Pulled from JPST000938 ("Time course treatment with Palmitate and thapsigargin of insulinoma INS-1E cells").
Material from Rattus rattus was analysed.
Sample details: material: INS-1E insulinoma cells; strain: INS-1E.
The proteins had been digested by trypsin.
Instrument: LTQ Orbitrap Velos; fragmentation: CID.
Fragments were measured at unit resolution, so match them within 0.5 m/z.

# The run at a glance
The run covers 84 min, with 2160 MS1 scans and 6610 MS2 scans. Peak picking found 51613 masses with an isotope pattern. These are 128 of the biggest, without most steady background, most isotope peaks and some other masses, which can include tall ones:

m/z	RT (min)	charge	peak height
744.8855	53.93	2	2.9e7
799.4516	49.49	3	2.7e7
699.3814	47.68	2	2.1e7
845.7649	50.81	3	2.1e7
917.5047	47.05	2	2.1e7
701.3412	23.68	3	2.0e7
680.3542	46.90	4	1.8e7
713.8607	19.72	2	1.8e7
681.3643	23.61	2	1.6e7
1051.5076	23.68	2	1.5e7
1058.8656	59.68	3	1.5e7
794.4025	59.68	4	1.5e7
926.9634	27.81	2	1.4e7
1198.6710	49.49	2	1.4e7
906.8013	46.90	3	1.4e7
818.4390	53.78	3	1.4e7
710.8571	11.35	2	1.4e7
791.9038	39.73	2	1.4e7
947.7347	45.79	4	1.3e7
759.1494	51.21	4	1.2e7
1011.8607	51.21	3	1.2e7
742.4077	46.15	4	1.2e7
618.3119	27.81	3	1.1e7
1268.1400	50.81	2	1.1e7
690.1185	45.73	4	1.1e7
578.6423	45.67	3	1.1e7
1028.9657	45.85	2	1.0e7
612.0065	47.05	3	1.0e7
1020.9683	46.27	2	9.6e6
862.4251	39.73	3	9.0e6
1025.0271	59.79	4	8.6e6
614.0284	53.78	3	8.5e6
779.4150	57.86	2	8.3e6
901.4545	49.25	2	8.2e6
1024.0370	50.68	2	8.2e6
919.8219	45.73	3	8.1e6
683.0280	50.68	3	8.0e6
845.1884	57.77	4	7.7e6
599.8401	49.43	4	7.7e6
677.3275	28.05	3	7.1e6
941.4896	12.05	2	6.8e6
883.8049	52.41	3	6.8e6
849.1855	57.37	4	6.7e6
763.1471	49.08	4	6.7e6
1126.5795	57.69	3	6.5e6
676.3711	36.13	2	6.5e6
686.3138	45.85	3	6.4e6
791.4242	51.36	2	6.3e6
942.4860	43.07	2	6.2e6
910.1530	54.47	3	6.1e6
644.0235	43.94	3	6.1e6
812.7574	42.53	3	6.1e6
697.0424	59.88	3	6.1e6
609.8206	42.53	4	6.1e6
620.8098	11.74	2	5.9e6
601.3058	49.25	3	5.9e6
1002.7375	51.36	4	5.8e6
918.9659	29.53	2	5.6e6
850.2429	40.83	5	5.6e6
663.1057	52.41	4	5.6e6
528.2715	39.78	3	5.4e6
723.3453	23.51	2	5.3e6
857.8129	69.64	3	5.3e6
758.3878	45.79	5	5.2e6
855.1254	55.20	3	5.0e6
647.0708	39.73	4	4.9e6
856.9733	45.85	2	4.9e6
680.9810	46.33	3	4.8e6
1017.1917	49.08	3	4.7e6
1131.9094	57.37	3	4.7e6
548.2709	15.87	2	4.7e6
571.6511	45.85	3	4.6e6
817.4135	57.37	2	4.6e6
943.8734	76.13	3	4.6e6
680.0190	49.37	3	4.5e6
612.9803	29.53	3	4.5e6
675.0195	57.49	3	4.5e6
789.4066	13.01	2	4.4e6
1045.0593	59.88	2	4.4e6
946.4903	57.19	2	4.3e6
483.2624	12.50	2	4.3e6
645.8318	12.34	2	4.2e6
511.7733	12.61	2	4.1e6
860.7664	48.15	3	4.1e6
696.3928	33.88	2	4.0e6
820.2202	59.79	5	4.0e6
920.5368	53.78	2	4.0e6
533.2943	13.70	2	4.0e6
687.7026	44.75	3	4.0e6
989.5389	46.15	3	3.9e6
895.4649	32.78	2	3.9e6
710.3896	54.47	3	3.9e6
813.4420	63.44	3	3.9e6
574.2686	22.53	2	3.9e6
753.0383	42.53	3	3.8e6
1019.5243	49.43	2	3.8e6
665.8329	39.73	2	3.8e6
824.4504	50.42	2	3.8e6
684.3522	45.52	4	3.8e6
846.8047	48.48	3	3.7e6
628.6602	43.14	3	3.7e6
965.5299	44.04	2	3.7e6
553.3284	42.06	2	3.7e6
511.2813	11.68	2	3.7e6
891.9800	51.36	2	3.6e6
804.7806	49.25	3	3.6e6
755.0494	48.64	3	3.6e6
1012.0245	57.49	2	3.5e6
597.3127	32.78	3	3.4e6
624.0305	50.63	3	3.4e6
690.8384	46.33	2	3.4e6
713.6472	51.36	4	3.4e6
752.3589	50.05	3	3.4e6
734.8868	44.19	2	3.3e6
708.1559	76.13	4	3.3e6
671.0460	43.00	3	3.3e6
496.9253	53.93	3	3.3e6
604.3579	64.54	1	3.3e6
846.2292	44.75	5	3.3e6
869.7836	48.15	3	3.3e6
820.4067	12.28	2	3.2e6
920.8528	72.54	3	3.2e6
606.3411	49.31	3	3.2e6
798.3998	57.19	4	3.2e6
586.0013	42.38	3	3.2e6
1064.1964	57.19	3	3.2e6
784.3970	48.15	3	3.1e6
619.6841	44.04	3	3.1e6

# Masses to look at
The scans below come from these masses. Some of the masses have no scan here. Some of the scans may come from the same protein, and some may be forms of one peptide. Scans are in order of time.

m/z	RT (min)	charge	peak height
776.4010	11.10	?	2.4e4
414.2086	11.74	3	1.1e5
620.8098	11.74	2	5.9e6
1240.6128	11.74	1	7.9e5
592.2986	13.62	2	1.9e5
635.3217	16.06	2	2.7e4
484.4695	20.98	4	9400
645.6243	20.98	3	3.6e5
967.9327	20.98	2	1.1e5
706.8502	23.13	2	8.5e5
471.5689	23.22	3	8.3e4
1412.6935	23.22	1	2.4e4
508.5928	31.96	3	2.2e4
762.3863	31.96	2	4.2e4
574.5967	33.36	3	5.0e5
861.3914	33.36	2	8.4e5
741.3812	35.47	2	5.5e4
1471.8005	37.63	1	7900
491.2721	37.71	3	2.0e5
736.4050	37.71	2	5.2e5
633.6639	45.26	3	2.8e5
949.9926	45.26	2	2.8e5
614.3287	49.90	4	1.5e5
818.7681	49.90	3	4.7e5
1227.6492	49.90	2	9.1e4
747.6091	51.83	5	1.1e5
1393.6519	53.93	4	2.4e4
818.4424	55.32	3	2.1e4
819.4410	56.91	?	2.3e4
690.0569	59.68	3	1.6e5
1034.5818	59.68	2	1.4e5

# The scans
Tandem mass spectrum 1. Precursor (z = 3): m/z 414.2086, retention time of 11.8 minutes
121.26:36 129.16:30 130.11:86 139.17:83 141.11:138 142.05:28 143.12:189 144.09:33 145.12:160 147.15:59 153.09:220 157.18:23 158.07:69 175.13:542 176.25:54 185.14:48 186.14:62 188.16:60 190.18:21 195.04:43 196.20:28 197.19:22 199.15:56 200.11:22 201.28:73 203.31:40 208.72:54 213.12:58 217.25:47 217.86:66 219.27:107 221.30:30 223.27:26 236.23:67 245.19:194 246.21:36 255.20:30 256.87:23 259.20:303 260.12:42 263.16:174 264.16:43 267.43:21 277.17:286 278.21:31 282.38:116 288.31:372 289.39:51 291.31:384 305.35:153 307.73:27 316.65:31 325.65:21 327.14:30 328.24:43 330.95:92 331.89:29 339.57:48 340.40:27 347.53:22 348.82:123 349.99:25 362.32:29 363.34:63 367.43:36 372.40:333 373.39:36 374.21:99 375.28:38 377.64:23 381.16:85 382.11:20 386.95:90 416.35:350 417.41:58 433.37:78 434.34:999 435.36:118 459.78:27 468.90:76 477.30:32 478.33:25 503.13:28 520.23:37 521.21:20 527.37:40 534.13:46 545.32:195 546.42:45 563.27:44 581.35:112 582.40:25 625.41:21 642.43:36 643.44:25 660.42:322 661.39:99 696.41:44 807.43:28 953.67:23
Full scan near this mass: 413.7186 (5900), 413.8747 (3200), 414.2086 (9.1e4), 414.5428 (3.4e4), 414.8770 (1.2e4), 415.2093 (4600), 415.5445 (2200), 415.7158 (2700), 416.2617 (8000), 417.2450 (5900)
Annotated peaks: y1 at 175.13; y2 at 288.31; y3 at 416.35; y4 at 545.32; y5 at 660.42; y5²⁺ at 330.95; b1 at 434.34; b2 at 581.35; b2²⁺ at 291.31; b3 at 696.41; b3²⁺ at 348.82; y3+i at 417.41; b1+i at 435.36; y4+i at 546.42; b2+i at 582.40; y5+i at 661.39
Possible peptides:
* [iTRAQ8plex]-EM[Oxidation]DEQIR (confidence 0.99)
From: Tropomyosin alpha-3 chain (Tpm3, Q63610, Rattus norvegicus)

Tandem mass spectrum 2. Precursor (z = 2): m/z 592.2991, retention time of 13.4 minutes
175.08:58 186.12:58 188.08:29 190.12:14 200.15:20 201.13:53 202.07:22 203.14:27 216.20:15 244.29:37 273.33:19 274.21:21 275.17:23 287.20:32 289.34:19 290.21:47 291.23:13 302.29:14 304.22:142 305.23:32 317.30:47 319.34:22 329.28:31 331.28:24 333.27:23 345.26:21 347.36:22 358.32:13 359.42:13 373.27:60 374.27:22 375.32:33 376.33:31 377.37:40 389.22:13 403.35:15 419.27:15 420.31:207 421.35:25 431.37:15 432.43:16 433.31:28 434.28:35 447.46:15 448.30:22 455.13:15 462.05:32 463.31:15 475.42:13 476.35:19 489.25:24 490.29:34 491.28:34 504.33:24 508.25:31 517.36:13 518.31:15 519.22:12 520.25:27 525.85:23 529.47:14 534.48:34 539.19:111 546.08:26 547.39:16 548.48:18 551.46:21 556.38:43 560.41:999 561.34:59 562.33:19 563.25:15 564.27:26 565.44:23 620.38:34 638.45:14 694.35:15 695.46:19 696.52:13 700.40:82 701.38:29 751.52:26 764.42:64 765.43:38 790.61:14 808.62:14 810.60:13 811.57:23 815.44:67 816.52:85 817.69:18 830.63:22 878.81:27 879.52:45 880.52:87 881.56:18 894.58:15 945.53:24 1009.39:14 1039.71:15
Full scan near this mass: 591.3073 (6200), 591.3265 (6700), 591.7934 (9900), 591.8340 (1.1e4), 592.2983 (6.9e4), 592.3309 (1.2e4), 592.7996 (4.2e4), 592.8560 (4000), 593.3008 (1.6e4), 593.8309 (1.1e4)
Annotated peaks: y1 at 175.08; y2 at 304.22; y3 at 433.31; y6 at 764.42; b1 at 420.31; b2 at 491.28; b4 at 751.52; b5 at 880.52; y2-NH3 at 287.20; b3-H2O at 620.38; b1+i at 421.35; y6+i at 765.43; b5+i at 881.56
Possible peptides:
* [iTRAQ8plex]-DAM[Oxidation]LEER (confidence 0.75)
* anything else (confidence 0.25)
From: Cyclin-dependent kinase 13 (Cdk13, A0A8I6AEX0, Rattus norvegicus), if the peptide is right

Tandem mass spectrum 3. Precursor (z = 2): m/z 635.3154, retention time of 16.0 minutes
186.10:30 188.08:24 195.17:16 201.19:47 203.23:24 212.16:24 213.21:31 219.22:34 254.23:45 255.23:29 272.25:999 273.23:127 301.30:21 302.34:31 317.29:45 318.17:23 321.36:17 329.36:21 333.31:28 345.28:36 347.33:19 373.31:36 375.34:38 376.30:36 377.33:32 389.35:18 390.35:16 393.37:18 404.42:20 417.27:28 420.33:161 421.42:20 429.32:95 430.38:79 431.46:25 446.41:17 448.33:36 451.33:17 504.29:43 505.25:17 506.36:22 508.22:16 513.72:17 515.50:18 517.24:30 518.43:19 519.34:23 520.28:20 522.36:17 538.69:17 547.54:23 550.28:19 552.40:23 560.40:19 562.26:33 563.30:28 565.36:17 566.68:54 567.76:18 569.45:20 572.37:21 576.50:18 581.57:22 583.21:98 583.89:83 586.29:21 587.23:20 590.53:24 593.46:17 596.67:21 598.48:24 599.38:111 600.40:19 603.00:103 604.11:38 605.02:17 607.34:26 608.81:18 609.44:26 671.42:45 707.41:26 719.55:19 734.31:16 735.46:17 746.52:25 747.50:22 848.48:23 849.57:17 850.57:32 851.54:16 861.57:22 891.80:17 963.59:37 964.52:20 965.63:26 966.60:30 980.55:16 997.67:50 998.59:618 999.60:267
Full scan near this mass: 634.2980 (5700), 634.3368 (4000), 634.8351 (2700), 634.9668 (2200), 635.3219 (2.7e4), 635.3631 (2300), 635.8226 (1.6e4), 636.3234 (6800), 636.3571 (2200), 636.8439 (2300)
Annotated peaks: none
Possible peptides: unassigned

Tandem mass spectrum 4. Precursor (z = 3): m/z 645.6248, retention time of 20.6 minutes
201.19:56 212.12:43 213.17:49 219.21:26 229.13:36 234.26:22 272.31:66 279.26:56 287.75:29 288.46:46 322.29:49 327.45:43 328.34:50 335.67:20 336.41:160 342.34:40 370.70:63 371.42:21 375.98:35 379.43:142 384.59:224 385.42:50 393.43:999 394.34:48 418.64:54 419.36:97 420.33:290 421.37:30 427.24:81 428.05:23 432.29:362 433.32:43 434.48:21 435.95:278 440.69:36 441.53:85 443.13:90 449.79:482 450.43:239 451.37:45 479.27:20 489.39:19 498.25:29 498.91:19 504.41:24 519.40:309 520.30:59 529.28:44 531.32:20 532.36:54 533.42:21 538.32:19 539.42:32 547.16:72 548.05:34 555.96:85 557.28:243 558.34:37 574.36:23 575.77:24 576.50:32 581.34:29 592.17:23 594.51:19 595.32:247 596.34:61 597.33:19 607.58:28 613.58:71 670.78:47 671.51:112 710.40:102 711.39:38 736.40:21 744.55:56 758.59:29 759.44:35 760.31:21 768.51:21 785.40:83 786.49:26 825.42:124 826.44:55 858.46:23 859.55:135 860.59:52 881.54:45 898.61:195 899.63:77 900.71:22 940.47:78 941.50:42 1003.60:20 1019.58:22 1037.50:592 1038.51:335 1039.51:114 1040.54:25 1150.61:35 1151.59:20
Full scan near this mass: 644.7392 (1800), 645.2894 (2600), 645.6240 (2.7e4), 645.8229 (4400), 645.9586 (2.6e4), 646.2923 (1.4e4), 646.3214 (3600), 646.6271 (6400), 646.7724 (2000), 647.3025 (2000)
Annotated peaks: y2 at 272.31; y3 at 432.29; y4 at 595.32; y5 at 710.40; y6 at 825.42; y7 at 940.47; y8 at 1037.50; y8²⁺ at 519.40; y9 at 1150.61; b1 at 420.33; b2 at 557.28; b3 at 671.51; b3²⁺ at 336.41; b4 at 785.40; b4²⁺ at 393.43; b5 at 898.61; b5²⁺ at 449.79; b7²⁺ at 555.96; b2-H2O at 539.42; b1+i at 421.37; y3+i at 433.32; b2+i at 558.34; y4+i at 596.34; y5+i at 711.39; b4+i at 786.49; y6+i at 826.44; b5+i at 899.63; y7+i at 941.50; y8+i at 1038.51; y9+i at 1151.59
Possible peptides:
* [iTRAQ8plex]-DHNNLPDDDYC[Carbamidomethyl]PR (confidence 0.99)
From: Tyrosine-protein kinase BAZ1B (Baz1b, A6J0E2, Rattus norvegicus)

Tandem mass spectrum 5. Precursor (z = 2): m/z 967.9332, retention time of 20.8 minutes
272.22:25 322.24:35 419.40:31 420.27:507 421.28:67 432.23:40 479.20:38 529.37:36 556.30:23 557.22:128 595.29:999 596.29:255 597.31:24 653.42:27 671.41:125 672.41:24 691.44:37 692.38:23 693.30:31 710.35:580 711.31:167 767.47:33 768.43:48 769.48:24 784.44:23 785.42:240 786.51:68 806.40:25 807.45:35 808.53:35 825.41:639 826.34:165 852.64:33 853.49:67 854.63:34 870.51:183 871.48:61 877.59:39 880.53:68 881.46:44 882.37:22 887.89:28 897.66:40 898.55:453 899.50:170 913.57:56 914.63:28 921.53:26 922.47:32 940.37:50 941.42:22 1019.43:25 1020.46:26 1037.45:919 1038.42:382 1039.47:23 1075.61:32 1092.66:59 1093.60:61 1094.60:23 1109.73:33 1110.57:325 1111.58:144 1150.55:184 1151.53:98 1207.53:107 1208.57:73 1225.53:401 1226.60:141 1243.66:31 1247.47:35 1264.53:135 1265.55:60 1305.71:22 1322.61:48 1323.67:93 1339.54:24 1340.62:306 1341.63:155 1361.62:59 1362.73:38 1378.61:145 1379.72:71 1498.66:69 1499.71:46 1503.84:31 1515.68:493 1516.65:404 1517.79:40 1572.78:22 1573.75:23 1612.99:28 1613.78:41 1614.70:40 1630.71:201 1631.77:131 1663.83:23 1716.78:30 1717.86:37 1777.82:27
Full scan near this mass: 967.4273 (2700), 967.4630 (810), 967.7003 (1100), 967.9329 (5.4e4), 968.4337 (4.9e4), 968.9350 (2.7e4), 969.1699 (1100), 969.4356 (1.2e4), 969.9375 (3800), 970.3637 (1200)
The same neutral mass as scan 4, in a different charge state and at about the same time. Shared peaks include scan 4's y2, y3, y4, y5, y6, y7, y8 and y9.
Annotated peaks: y2 at 272.22; y3 at 432.23; y4 at 595.29; y5 at 710.35; y6 at 825.41; y7 at 940.37; y8 at 1037.45; y9 at 1150.55; y10 at 1264.53; y11 at 1378.61; y12 at 1515.68; b1 at 420.27; b2 at 557.22; b3 at 671.41; b4 at 785.42; b5 at 898.55; b7 at 1110.57; b8 at 1225.53; b9 at 1340.62; b10 at 1503.84; b11 at 1663.83; y5-NH3 at 693.30; y7-H2O at 922.47; y8-H2O at 1019.43; y8-NH3 at 1020.46; y10-NH3 at 1247.47; y11-NH3 at 1361.62; y12-NH3 at 1498.66; b3-H2O at 653.42; b4-H2O at 767.47; b4-NH3 at 768.43; b5-H2O at 880.53; b7-H2O at 1092.66; b7-NH3 at 1093.60; b8-H2O at 1207.53; b9-H2O at 1322.61; b9-NH3 at 1323.67; a2 at 529.37; a5 at 870.51; b1+i at 421.28; y4+i at 596.29; b3+i at 672.41; y5+i at 711.31; b4-NH3+i at 769.48; b4+i at 786.51; y6+i at 826.34; b5+i at 899.50; y7+i at 941.42; y8+i at 1038.42; b7-NH3+i at 1094.60; b7+i at 1111.58; y9+i at 1151.53; b8+i at 1226.60; y10+i at 1265.55; b9+i at 1341.63; y11-NH3+i at 1362.73; y11+i at 1379.72; y12-NH3+i at 1499.71; y12+i at 1516.65
Possible peptides:
* [iTRAQ8plex]-DHNNLPDDDYC[Carbamidomethyl]PR (confidence 0.99)
From: Tyrosine-protein kinase BAZ1B (Baz1b, A6J0E2, Rattus norvegicus)

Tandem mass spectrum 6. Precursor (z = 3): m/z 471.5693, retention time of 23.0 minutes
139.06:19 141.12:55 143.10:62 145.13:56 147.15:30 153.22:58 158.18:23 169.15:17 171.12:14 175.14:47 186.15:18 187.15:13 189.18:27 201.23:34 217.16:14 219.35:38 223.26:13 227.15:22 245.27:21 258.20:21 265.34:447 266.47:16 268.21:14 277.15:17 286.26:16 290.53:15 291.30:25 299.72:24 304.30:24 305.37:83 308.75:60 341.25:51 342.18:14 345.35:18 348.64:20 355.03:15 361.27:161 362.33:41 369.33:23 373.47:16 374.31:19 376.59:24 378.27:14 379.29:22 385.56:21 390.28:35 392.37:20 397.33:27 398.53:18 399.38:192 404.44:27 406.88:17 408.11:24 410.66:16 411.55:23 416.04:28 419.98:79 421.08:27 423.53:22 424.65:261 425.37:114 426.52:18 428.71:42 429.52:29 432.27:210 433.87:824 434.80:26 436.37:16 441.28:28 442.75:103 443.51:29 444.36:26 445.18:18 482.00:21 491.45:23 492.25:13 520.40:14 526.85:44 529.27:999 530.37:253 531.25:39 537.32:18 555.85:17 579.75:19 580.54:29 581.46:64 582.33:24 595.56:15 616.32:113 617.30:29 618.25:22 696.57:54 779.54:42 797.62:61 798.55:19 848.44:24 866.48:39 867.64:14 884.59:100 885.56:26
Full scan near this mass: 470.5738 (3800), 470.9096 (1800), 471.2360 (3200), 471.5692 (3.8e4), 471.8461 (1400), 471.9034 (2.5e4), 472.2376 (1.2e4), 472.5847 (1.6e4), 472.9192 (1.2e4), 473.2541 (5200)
Annotated peaks: y1 at 175.14; y2 at 304.30; y3 at 361.27; y4 at 432.27; y5 at 529.27; y5²⁺ at 265.34; y6 at 616.32; y6²⁺ at 308.75; b2 at 581.46; b3 at 696.57; b4 at 797.62; b4²⁺ at 399.38; b5 at 884.59; b5²⁺ at 442.75; b5-H2O²⁺ at 433.87; y3+i at 362.33; y5+i at 530.37; b2+i at 582.33; y6+i at 617.30; b4+i at 798.55; b5+i at 885.56
Possible peptides:
* [iTRAQ8plex]-FEDTSPAGER (confidence 0.99)
From: Heat shock protein 75 kDa, mitochondrial (Trap1, Q5XHZ0, Rattus norvegicus)

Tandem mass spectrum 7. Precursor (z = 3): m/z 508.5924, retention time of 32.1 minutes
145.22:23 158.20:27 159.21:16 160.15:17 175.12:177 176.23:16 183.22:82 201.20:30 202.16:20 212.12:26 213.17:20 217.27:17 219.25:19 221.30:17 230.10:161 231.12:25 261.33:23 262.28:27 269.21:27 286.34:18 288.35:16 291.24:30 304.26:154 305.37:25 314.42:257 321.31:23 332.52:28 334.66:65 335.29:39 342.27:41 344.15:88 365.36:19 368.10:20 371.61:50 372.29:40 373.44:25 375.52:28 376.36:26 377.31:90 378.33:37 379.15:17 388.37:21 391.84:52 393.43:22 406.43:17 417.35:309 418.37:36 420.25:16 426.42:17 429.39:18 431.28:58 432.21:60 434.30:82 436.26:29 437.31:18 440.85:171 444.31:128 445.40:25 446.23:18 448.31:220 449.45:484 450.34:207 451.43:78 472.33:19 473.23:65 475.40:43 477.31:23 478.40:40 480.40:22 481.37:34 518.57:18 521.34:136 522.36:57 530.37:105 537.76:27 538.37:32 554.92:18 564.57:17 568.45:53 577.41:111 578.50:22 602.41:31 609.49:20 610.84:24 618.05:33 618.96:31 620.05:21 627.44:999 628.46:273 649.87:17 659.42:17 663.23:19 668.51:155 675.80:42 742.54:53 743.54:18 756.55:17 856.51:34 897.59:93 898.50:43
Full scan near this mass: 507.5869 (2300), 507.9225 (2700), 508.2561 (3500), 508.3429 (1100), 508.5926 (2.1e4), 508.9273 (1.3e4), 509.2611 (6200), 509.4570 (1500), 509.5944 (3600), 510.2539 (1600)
Annotated peaks: y1 at 175.12; y2 at 304.26; y3 at 417.35; y4 at 530.37; y5 at 627.44; y5²⁺ at 314.42; y6 at 742.54; y7 at 856.51; b1 at 434.30; b3 at 668.51; b5 at 897.59; b5²⁺ at 449.45; y1-NH3 at 158.20; y3+i at 418.37; y5+i at 628.46; y6+i at 743.54; b5+i at 898.50
Possible peptides:
* [iTRAQ8plex]-EAM[Dioxidation]NDPLLER (confidence 0.85)
* anything else (confidence 0.15)
From: RNA helicase (Dhx15, D3ZD97, Rattus norvegicus)

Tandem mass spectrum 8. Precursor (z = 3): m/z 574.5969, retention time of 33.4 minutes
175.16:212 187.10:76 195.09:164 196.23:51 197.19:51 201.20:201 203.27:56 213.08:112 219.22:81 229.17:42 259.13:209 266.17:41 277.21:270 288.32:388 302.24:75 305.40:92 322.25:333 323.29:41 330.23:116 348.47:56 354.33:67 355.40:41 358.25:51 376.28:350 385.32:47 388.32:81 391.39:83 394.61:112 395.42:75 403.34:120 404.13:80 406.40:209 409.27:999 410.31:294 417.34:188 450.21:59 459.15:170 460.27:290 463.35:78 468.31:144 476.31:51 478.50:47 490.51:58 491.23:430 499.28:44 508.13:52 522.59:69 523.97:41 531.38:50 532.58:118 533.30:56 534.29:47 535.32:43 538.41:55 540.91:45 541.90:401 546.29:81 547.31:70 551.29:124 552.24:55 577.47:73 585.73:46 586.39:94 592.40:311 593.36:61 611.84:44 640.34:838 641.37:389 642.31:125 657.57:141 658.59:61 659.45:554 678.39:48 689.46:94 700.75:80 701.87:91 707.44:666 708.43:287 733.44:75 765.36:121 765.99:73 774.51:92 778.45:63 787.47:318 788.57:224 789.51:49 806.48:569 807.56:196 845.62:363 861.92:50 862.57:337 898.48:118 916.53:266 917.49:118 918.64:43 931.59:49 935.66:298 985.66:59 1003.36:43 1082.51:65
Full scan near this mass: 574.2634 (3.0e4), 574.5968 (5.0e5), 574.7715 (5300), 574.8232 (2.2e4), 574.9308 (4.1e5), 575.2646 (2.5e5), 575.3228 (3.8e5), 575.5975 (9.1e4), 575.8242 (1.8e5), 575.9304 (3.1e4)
Annotated peaks: y1 at 175.16; y2 at 322.25; y3 at 409.27; y5 at 640.34; y6 at 787.47; y7 at 916.53; b1 at 406.40; b2 at 463.35; b3 at 592.40; b4 at 707.44; b5 at 806.48; b6 at 935.66; b6²⁺ at 468.31; b7 at 1082.51; b7²⁺ at 541.90; b8²⁺ at 577.47; b9²⁺ at 657.57; b11²⁺ at 774.51; y4-H2O at 551.29; b4-H2O at 689.46; b11-H2O²⁺ at 765.36; y3+i at 410.31; y4-H2O+i at 552.24; b3+i at 593.36; y5+i at 641.37; b4+i at 708.43; b5+i at 807.56; y7+i at 917.49
Possible peptides:
* [iTRAQ8plex]-TGEDVEM[Oxidation]AC[Carbamidomethyl]SFR (confidence 0.99)
From: Ig-like domain-containing protein (A0ABK0LXE8, Rattus norvegicus)

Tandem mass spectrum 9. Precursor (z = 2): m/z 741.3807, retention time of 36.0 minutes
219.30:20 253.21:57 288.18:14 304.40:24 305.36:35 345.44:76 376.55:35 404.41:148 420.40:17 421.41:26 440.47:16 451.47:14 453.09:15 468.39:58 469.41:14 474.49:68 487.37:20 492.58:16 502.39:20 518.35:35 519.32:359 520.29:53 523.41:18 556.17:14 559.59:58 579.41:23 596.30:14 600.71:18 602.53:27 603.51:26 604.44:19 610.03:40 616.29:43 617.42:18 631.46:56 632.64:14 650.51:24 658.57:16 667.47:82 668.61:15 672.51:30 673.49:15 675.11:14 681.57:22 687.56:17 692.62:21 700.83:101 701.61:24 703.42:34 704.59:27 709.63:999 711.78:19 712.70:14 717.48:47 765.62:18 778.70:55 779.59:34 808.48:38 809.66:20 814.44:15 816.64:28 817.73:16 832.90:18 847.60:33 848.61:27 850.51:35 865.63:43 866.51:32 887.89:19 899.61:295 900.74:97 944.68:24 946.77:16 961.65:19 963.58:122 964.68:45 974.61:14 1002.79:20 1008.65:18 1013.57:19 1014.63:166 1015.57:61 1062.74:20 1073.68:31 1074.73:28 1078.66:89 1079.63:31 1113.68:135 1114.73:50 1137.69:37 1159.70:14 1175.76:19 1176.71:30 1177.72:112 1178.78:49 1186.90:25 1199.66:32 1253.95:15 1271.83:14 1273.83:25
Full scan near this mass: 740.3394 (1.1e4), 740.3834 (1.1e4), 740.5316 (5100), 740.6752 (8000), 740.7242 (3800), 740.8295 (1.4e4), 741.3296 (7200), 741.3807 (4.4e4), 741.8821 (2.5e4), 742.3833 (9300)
Annotated peaks: y3 at 345.44; y4 at 474.49; y6 at 717.48; y7 at 816.64; y8 at 963.58; y9 at 1078.66; b1 at 404.41; b2 at 519.32; b7 at 1137.69; a1 at 376.55; b2+i at 520.29; y7+i at 817.73; y8+i at 964.68; y9+i at 1079.63
Possible peptides:
* [iTRAQ8plex]-VDM[Oxidation]VNEEIGR (confidence 0.99)
From: Elongation factor-like GTPase 1 (Efl1, A6JCK4, Rattus norvegicus)

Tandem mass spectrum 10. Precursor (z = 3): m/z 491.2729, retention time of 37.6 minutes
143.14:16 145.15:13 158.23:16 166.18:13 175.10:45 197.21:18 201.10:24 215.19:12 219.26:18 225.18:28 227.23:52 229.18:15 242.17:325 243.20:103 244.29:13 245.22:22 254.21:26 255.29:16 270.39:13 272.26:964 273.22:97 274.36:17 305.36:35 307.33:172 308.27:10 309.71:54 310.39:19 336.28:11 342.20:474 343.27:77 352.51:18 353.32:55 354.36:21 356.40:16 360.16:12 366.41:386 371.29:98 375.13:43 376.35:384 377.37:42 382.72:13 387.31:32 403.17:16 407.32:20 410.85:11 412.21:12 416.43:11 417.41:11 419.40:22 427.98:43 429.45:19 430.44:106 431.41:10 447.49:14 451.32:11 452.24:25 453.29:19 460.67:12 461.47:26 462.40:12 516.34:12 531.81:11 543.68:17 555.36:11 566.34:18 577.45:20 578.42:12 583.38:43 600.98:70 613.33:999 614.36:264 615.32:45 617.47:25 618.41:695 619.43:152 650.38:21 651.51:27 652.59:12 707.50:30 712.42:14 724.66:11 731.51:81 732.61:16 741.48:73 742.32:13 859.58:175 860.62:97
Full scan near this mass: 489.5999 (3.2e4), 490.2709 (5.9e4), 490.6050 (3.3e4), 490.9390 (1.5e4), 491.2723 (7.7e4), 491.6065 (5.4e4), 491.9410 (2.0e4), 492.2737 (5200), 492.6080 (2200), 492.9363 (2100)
Annotated peaks: y1 at 175.10; y2 at 272.26; y3 at 387.31; y5 at 613.33; y5²⁺ at 307.33; y6 at 741.48; y6²⁺ at 371.29; y7²⁺ at 427.98; b1 at 376.35; b3 at 618.41; b4 at 731.51; b4²⁺ at 366.41; b5 at 859.58; b5²⁺ at 430.44; b8²⁺ at 600.98; y2-H2O at 254.21; a2 at 461.47; b1+i at 377.37; y5+i at 614.36; b3+i at 619.43; b4+i at 732.61; y6+i at 742.32; b5+i at 860.62
Possible peptides:
* [iTRAQ8plex]-AIELQPEDPR (confidence 0.99)
From: Regulator of microtubule dynamics protein 3 (Rmdn3, Q66H15, Rattus norvegicus)

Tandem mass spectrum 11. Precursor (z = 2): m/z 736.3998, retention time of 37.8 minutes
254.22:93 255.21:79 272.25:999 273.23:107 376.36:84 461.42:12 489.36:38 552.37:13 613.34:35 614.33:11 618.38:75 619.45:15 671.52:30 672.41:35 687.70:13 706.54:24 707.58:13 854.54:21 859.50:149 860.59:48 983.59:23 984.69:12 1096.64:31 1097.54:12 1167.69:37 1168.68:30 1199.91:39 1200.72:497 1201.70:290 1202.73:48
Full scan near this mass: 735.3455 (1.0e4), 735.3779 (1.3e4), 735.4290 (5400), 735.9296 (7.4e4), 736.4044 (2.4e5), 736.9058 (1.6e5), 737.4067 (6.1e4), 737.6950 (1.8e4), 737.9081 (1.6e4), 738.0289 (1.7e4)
The same neutral mass as scan 10, at another charge and at about the same time. The peaks in common include scan 10's b1, b3, b5, y2 and y5.
Annotated peaks: y2 at 272.25; y5 at 613.34; y7 at 854.54; y8 at 983.59; y9 at 1096.64; b1 at 376.36; b2 at 489.36; b3 at 618.38; b5 at 859.50; b8 at 1200.72; y2-H2O at 254.22; a2 at 461.42; y5+i at 614.33; b3+i at 619.45; b5+i at 860.59; y8+i at 984.69; y9+i at 1097.54; b8+i at 1201.70
Possible peptides:
* [iTRAQ8plex]-AIELQPEDPR (confidence 0.90)
From: Regulator of microtubule dynamics protein 3 (Rmdn3, Q66H15, Rattus norvegicus)

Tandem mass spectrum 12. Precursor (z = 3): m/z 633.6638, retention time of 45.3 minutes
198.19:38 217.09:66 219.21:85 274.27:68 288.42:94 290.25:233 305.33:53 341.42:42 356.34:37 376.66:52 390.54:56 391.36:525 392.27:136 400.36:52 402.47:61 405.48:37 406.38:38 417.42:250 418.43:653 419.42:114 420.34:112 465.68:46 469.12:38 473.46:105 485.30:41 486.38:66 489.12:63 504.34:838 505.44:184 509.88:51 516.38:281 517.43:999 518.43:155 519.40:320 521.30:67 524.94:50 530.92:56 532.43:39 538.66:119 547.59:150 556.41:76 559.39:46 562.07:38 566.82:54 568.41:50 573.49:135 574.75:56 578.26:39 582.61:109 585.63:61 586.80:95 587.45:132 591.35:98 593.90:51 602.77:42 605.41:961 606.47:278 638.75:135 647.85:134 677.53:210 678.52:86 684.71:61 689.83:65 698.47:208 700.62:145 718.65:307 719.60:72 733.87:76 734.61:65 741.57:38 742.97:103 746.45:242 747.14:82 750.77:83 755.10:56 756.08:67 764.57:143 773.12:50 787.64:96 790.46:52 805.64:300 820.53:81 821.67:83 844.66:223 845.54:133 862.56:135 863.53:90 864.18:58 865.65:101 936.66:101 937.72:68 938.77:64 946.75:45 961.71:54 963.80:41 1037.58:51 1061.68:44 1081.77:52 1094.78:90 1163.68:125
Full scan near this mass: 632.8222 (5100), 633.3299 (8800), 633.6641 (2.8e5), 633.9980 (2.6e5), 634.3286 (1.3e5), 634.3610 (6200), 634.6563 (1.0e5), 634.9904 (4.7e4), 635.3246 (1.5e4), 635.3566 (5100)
Annotated peaks: y2 at 290.25; y3 at 391.36; y4 at 504.34; y5 at 605.41; y6 at 718.65; y8 at 862.56; y11²⁺ at 568.41; y14²⁺ at 741.57; b1 at 418.43; b2 at 517.43; b3 at 677.53; b4 at 764.57; b5 at 821.67; b6 at 936.66; b7 at 1037.58; b7²⁺ at 519.40; b8 at 1094.78; b9²⁺ at 591.35; b10²⁺ at 647.85; b11²⁺ at 698.47; b12²⁺ at 755.10; y4-H2O at 486.38; y5-H2O at 587.45; y9-H2O²⁺ at 473.46; y10-NH3 at 1061.68; b9-H2O at 1163.68; b9-H2O²⁺ at 582.61; y7 or b13²⁺ at 805.64; y3+i at 392.27; b1+i at 419.42; y4+i at 505.44; b2+i at 518.43; y5+i at 606.47; b3+i at 678.52; y6+i at 719.60; y8+i at 863.53; b6+i at 937.72
Possible peptides:
* [iTRAQ8plex]-LVC[Carbamidomethyl]SGDTGSLTLTDR (confidence 0.99)
From: Glucosidase, alpha; neutral C (Ganc, D4A7G5, Rattus norvegicus)

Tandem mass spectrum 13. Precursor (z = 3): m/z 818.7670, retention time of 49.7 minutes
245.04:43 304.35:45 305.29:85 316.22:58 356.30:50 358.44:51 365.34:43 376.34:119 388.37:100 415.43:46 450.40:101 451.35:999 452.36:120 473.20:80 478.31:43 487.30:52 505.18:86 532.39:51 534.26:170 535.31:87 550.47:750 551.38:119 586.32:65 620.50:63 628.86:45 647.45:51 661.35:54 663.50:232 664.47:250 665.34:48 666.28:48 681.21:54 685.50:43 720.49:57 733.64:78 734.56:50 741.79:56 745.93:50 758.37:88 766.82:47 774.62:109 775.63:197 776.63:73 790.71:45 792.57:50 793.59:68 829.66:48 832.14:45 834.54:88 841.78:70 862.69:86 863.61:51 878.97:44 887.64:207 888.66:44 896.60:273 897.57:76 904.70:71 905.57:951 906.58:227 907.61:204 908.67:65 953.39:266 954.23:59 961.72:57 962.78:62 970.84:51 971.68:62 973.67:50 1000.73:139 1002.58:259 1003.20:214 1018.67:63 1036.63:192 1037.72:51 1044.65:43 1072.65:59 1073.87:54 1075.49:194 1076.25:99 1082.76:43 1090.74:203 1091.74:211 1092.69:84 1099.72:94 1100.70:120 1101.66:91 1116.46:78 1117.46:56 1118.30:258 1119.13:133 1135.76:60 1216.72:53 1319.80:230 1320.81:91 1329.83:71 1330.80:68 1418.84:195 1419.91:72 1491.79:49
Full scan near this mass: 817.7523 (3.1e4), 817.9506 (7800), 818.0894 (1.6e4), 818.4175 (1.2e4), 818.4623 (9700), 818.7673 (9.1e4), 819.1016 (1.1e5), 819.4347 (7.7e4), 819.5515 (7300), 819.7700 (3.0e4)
Annotated peaks: y1 at 451.35; y2 at 550.47; y3 at 663.50; y4 at 792.57; y5 at 907.61; y6 at 1036.63; y7 at 1135.76; y10²⁺ at 775.63; b1 at 376.34; b3 at 534.26; b5 at 720.49; b6 at 834.54; b7 at 905.57; b10 at 1319.80; b11 at 1418.84; b13²⁺ at 832.14; b14²⁺ at 896.60; b15²⁺ at 953.39; y2-H2O at 532.39; y6-H2O at 1018.67; y8-H2O at 1216.72; b12²⁺ or y4-H2O at 774.62; b14-H2O²⁺ or b7-H2O at 887.64; b8 or b16²⁺ at 1002.58; y1+i at 452.36; y2+i at 551.38; b7+i at 906.58; y5+i at 908.67; y6+i at 1037.72; b10+i at 1320.81; b11+i at 1419.91
Possible peptides:
* [iTRAQ8plex]-AGTGENAPW[Dioxidation]VVEDELVK[iTRAQ8plex] (confidence 0.85)
* anything else (confidence 0.15)
From: Tyrosine-protein kinase BAZ1B (Baz1b, A6J0E2, Rattus norvegicus)

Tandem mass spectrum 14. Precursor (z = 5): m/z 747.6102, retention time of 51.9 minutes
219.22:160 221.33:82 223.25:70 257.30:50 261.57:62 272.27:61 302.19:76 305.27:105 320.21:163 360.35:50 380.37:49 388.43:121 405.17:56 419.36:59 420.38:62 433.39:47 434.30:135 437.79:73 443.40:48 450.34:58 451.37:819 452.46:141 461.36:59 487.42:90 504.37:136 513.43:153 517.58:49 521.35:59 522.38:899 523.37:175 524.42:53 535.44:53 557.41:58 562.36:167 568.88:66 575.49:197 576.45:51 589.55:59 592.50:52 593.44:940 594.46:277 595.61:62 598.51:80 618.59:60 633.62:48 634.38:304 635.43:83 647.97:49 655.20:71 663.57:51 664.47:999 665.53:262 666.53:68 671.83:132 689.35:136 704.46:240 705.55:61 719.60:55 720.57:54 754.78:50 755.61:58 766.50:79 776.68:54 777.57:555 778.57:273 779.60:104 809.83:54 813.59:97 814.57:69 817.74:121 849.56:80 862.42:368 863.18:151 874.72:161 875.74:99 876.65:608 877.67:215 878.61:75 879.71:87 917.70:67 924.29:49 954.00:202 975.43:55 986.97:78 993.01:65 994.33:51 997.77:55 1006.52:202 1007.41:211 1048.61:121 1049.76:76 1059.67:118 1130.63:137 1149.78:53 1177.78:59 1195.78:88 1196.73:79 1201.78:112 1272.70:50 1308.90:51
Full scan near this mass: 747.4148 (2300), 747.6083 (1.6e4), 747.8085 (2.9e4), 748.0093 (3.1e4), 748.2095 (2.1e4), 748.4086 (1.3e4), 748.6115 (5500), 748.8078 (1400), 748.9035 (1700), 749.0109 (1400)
Annotated peaks: y1 at 451.37; y2 at 522.38; y3 at 593.44; y4 at 664.47; y5 at 777.57; y6 at 874.72; y12²⁺ at 813.59; y13²⁺ at 862.42; b2 at 535.44; b5 at 876.65; b7 at 1048.61; b8 at 1195.78; b8²⁺ at 598.51; b13²⁺ at 1006.52; y1-H2O at 433.39; y1-NH3 at 434.30; y2-H2O at 504.37; y8²⁺ or y3-H2O at 575.49; y1+i at 452.46; y2+i at 523.37; y3+i at 594.46; y4+i at 665.53; y5+i at 778.57; y6+i at 875.74; b5+i at 877.67; b7+i at 1049.76; b8+i at 1196.73
Possible peptides:
* [iTRAQ8plex]-TEEIVN[Deamidated]GM[Oxidation]IEAAK[iTRAQ8plex]PVYTLDC[Carbamidomethyl]PLAAAK[iTRAQ8plex] (confidence 0.40)
* anything else (confidence 0.60)
From: Alanine--tRNA ligase, cytoplasmic (Aars1, P50475, Rattus norvegicus), if the peptide is right

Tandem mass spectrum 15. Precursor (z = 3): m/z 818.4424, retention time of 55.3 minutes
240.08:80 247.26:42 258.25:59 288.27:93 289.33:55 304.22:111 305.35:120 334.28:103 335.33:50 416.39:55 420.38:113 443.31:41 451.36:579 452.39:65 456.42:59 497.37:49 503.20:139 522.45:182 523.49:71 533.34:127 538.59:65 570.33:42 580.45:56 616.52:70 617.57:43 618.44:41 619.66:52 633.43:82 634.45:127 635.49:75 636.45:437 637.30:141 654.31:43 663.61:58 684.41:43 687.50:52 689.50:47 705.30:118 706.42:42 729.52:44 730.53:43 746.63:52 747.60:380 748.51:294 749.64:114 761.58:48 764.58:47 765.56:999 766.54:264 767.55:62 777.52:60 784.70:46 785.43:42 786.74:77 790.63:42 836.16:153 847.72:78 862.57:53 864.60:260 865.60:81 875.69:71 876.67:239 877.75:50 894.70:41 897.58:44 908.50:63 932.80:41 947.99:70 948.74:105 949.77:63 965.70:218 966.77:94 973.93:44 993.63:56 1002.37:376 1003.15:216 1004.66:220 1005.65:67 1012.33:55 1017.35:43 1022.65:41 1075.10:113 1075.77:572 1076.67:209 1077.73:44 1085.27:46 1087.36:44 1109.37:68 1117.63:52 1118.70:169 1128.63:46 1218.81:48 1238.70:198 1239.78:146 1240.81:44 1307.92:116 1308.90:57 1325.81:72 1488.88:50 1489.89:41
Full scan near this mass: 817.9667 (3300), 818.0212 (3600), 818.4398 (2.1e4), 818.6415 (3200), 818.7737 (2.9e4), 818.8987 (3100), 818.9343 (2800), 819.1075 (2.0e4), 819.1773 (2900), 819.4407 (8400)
Annotated peaks: y1 at 451.36; y2 at 522.45; y3 at 636.45; y4 at 765.56; y5 at 864.60; y6 at 965.70; y7 at 1128.63; b1 at 420.38; b2 at 533.34; b3 at 634.45; b4 at 747.60; b5 at 876.67; b6 at 1004.66; b7 at 1075.77; b8 at 1238.70; b9 at 1325.81; b9²⁺ at 663.61; b10 at 1488.88; b15²⁺ at 1002.37; b3-H2O at 616.52; b4-H2O at 729.52; b12-H2O²⁺ at 836.16; y1+i at 452.39; y2+i at 523.49; y3+i at 637.30; y4+i at 766.54; y5+i at 865.60; b5+i at 877.75; b6+i at 1005.65; b7+i at 1076.67; b8+i at 1239.78; b10+i at 1489.89
Possible peptides:
* [iTRAQ8plex]-DLTLEQAYSYTVENAK[iTRAQ8plex] (confidence 0.90)
From: Tryptophan--tRNA ligase, cytoplasmic (Wars1, Q6P7B0, Rattus norvegicus)

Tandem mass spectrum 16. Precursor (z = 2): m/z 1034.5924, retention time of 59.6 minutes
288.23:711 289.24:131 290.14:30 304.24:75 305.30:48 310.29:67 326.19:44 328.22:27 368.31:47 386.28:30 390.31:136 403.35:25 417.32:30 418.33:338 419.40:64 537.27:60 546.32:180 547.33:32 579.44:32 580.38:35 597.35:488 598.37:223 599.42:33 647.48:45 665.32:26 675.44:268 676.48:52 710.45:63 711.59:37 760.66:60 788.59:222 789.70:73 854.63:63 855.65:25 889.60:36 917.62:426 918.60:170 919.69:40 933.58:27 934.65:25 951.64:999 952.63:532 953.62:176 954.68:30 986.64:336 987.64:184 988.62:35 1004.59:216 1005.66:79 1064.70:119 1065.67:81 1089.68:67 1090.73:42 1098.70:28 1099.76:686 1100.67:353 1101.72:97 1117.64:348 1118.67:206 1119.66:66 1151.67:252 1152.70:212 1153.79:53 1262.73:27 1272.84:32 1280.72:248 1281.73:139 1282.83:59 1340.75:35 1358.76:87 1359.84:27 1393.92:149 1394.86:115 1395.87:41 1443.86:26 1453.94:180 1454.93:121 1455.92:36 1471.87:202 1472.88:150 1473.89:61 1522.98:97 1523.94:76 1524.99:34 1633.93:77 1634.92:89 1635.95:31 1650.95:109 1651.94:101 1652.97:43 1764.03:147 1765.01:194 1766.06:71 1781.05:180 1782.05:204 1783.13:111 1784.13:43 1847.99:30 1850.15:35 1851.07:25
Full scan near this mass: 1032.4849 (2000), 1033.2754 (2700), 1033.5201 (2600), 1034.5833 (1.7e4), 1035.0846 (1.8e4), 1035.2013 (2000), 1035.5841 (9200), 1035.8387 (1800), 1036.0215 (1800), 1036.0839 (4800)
Annotated peaks: y2 at 288.23; y3 at 403.35; y5 at 597.35; y6 at 710.45; y8 at 854.63; y9 at 951.64; y10 at 1064.70; y11 at 1151.67; y12 at 1280.72; y13 at 1393.92; y14 at 1522.98; y15 at 1650.95; b1 at 418.33; b2 at 546.32; b3 at 675.44; b4 at 788.59; b5 at 917.62; b6 at 1004.59; b7 at 1117.64; b10 at 1358.76; b11 at 1471.87; b14 at 1781.05; y3-NH3 at 386.28; y5-H2O at 579.44; y5-NH3 at 580.38; y9-H2O at 933.58; y12-H2O at 1262.73; y15-NH3 at 1633.93; b6-H2O at 986.64; b7-H2O at 1099.76; b10-H2O at 1340.75; b11-H2O at 1453.94; b14-NH3 at 1764.03; a1 at 390.31; a3 at 647.48; a4 at 760.66; a5 at 889.60; a7 at 1089.68; a11 at 1443.86; b1+i at 419.40; b2+i at 547.33; y5+i at 598.37; b3+i at 676.48; y6+i at 711.59; b4+i at 789.70; y8+i at 855.65; b5+i at 918.60; y9+i at 952.63; b6+i at 1005.66; y10+i at 1065.67; b7-H2O+i at 1100.67; b7+i at 1118.67; y11+i at 1152.70; y12+i at 1281.73; b10+i at 1359.84; y13+i at 1394.86; b11-H2O+i at 1454.93; b11+i at 1472.88; y14+i at 1523.94; y15-NH3+i at 1634.92; y15+i at 1651.94; b14-NH3+i at 1765.01; b14+i at 1782.05
Possible peptides:
* [iTRAQ8plex]-IQELESLPGSLPPDLR (confidence 0.90)
From: a variant or close relative of SWI/SNF-related matrix-associated actin-dependent regulator of chromatin subfamily A member 4 (Smarca4, Q8K1P7, Rattus norvegicus)

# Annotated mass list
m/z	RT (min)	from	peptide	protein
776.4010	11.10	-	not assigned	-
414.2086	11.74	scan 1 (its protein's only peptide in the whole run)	[iTRAQ8plex]-EM[Oxidation]DEQIR	Tpm3 (rests on one peptide)
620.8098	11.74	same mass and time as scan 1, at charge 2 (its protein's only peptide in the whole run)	[iTRAQ8plex]-EM[Oxidation]DEQIR	Tpm3 (rests on one peptide)
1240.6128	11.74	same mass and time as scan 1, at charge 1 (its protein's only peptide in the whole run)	[iTRAQ8plex]-EM[Oxidation]DEQIR	Tpm3 (rests on one peptide)
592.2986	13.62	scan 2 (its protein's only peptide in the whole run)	[iTRAQ8plex]-DAM[Oxidation]LEER (uncertain)	Cdk13, if the peptide is right (rests on one peptide)
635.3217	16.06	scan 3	not assigned	-
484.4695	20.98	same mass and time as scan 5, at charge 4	[iTRAQ8plex]-DHNNLPDDDYC[Carbamidomethyl]PR	Baz1b
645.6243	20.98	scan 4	[iTRAQ8plex]-DHNNLPDDDYC[Carbamidomethyl]PR	Baz1b
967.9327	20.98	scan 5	[iTRAQ8plex]-DHNNLPDDDYC[Carbamidomethyl]PR	Baz1b
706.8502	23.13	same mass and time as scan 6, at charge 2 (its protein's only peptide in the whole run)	[iTRAQ8plex]-FEDTSPAGER	Trap1 (rests on one peptide)
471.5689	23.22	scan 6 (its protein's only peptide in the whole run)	[iTRAQ8plex]-FEDTSPAGER	Trap1 (rests on one peptide)
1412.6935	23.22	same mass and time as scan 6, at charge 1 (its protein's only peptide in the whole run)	[iTRAQ8plex]-FEDTSPAGER	Trap1 (rests on one peptide)
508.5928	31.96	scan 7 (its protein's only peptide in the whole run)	[iTRAQ8plex]-EAM[Dioxidation]NDPLLER	Dhx15 (rests on one peptide)
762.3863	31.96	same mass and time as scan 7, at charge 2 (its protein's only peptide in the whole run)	[iTRAQ8plex]-EAM[Dioxidation]NDPLLER	Dhx15 (rests on one peptide)
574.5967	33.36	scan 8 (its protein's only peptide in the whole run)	[iTRAQ8plex]-TGEDVEM[Oxidation]AC[Carbamidomethyl]SFR	Ig-like domain-containing protein (A0ABK0LXE8) (rests on one peptide)
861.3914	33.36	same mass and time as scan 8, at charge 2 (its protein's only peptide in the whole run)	[iTRAQ8plex]-TGEDVEM[Oxidation]AC[Carbamidomethyl]SFR	Ig-like domain-containing protein (A0ABK0LXE8) (rests on one peptide)
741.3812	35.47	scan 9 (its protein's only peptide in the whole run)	[iTRAQ8plex]-VDM[Oxidation]VNEEIGR	Efl1 (rests on one peptide)
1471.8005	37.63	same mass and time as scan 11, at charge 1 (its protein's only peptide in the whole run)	[iTRAQ8plex]-AIELQPEDPR	Rmdn3 (rests on one peptide)
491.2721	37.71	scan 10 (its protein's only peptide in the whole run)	[iTRAQ8plex]-AIELQPEDPR	Rmdn3 (rests on one peptide)
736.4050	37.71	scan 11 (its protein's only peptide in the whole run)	[iTRAQ8plex]-AIELQPEDPR	Rmdn3 (rests on one peptide)
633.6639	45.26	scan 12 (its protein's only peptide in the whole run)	[iTRAQ8plex]-LVC[Carbamidomethyl]SGDTGSLTLTDR	Ganc (rests on one peptide)
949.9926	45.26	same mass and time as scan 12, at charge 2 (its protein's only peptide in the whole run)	[iTRAQ8plex]-LVC[Carbamidomethyl]SGDTGSLTLTDR	Ganc (rests on one peptide)
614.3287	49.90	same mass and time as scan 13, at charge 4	[iTRAQ8plex]-AGTGENAPW[Dioxidation]VVEDELVK[iTRAQ8plex]	Baz1b
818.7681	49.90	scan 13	[iTRAQ8plex]-AGTGENAPW[Dioxidation]VVEDELVK[iTRAQ8plex]	Baz1b
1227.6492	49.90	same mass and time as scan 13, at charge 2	[iTRAQ8plex]-AGTGENAPW[Dioxidation]VVEDELVK[iTRAQ8plex]	Baz1b
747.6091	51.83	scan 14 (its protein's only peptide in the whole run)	[iTRAQ8plex]-TEEIVN[Deamidated]GM[Oxidation]IEAAK[iTRAQ8plex]PVYTLDC[Carbamidomethyl]PLAAAK[iTRAQ8plex] (only a guess)	Aars1, if the peptide is right (rests on one peptide)
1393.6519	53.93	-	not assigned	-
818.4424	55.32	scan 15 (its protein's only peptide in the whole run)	[iTRAQ8plex]-DLTLEQAYSYTVENAK[iTRAQ8plex]	Wars1 (rests on one peptide)
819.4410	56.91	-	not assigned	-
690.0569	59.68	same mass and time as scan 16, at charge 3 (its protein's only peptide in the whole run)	[iTRAQ8plex]-IQELESLPGSLPPDLR	a variant or close relative of Smarca4 (rests on one peptide)
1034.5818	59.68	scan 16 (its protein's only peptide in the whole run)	[iTRAQ8plex]-IQELESLPGSLPPDLR	a variant or close relative of Smarca4 (rests on one peptide)

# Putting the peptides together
- Scans 4, 5 and 13: 2 peptides of Tyrosine-protein kinase BAZ1B (Baz1b, A6J0E2, Rattus norvegicus). These scans cover residues 263-279 and 941-953 of its 1476 residues.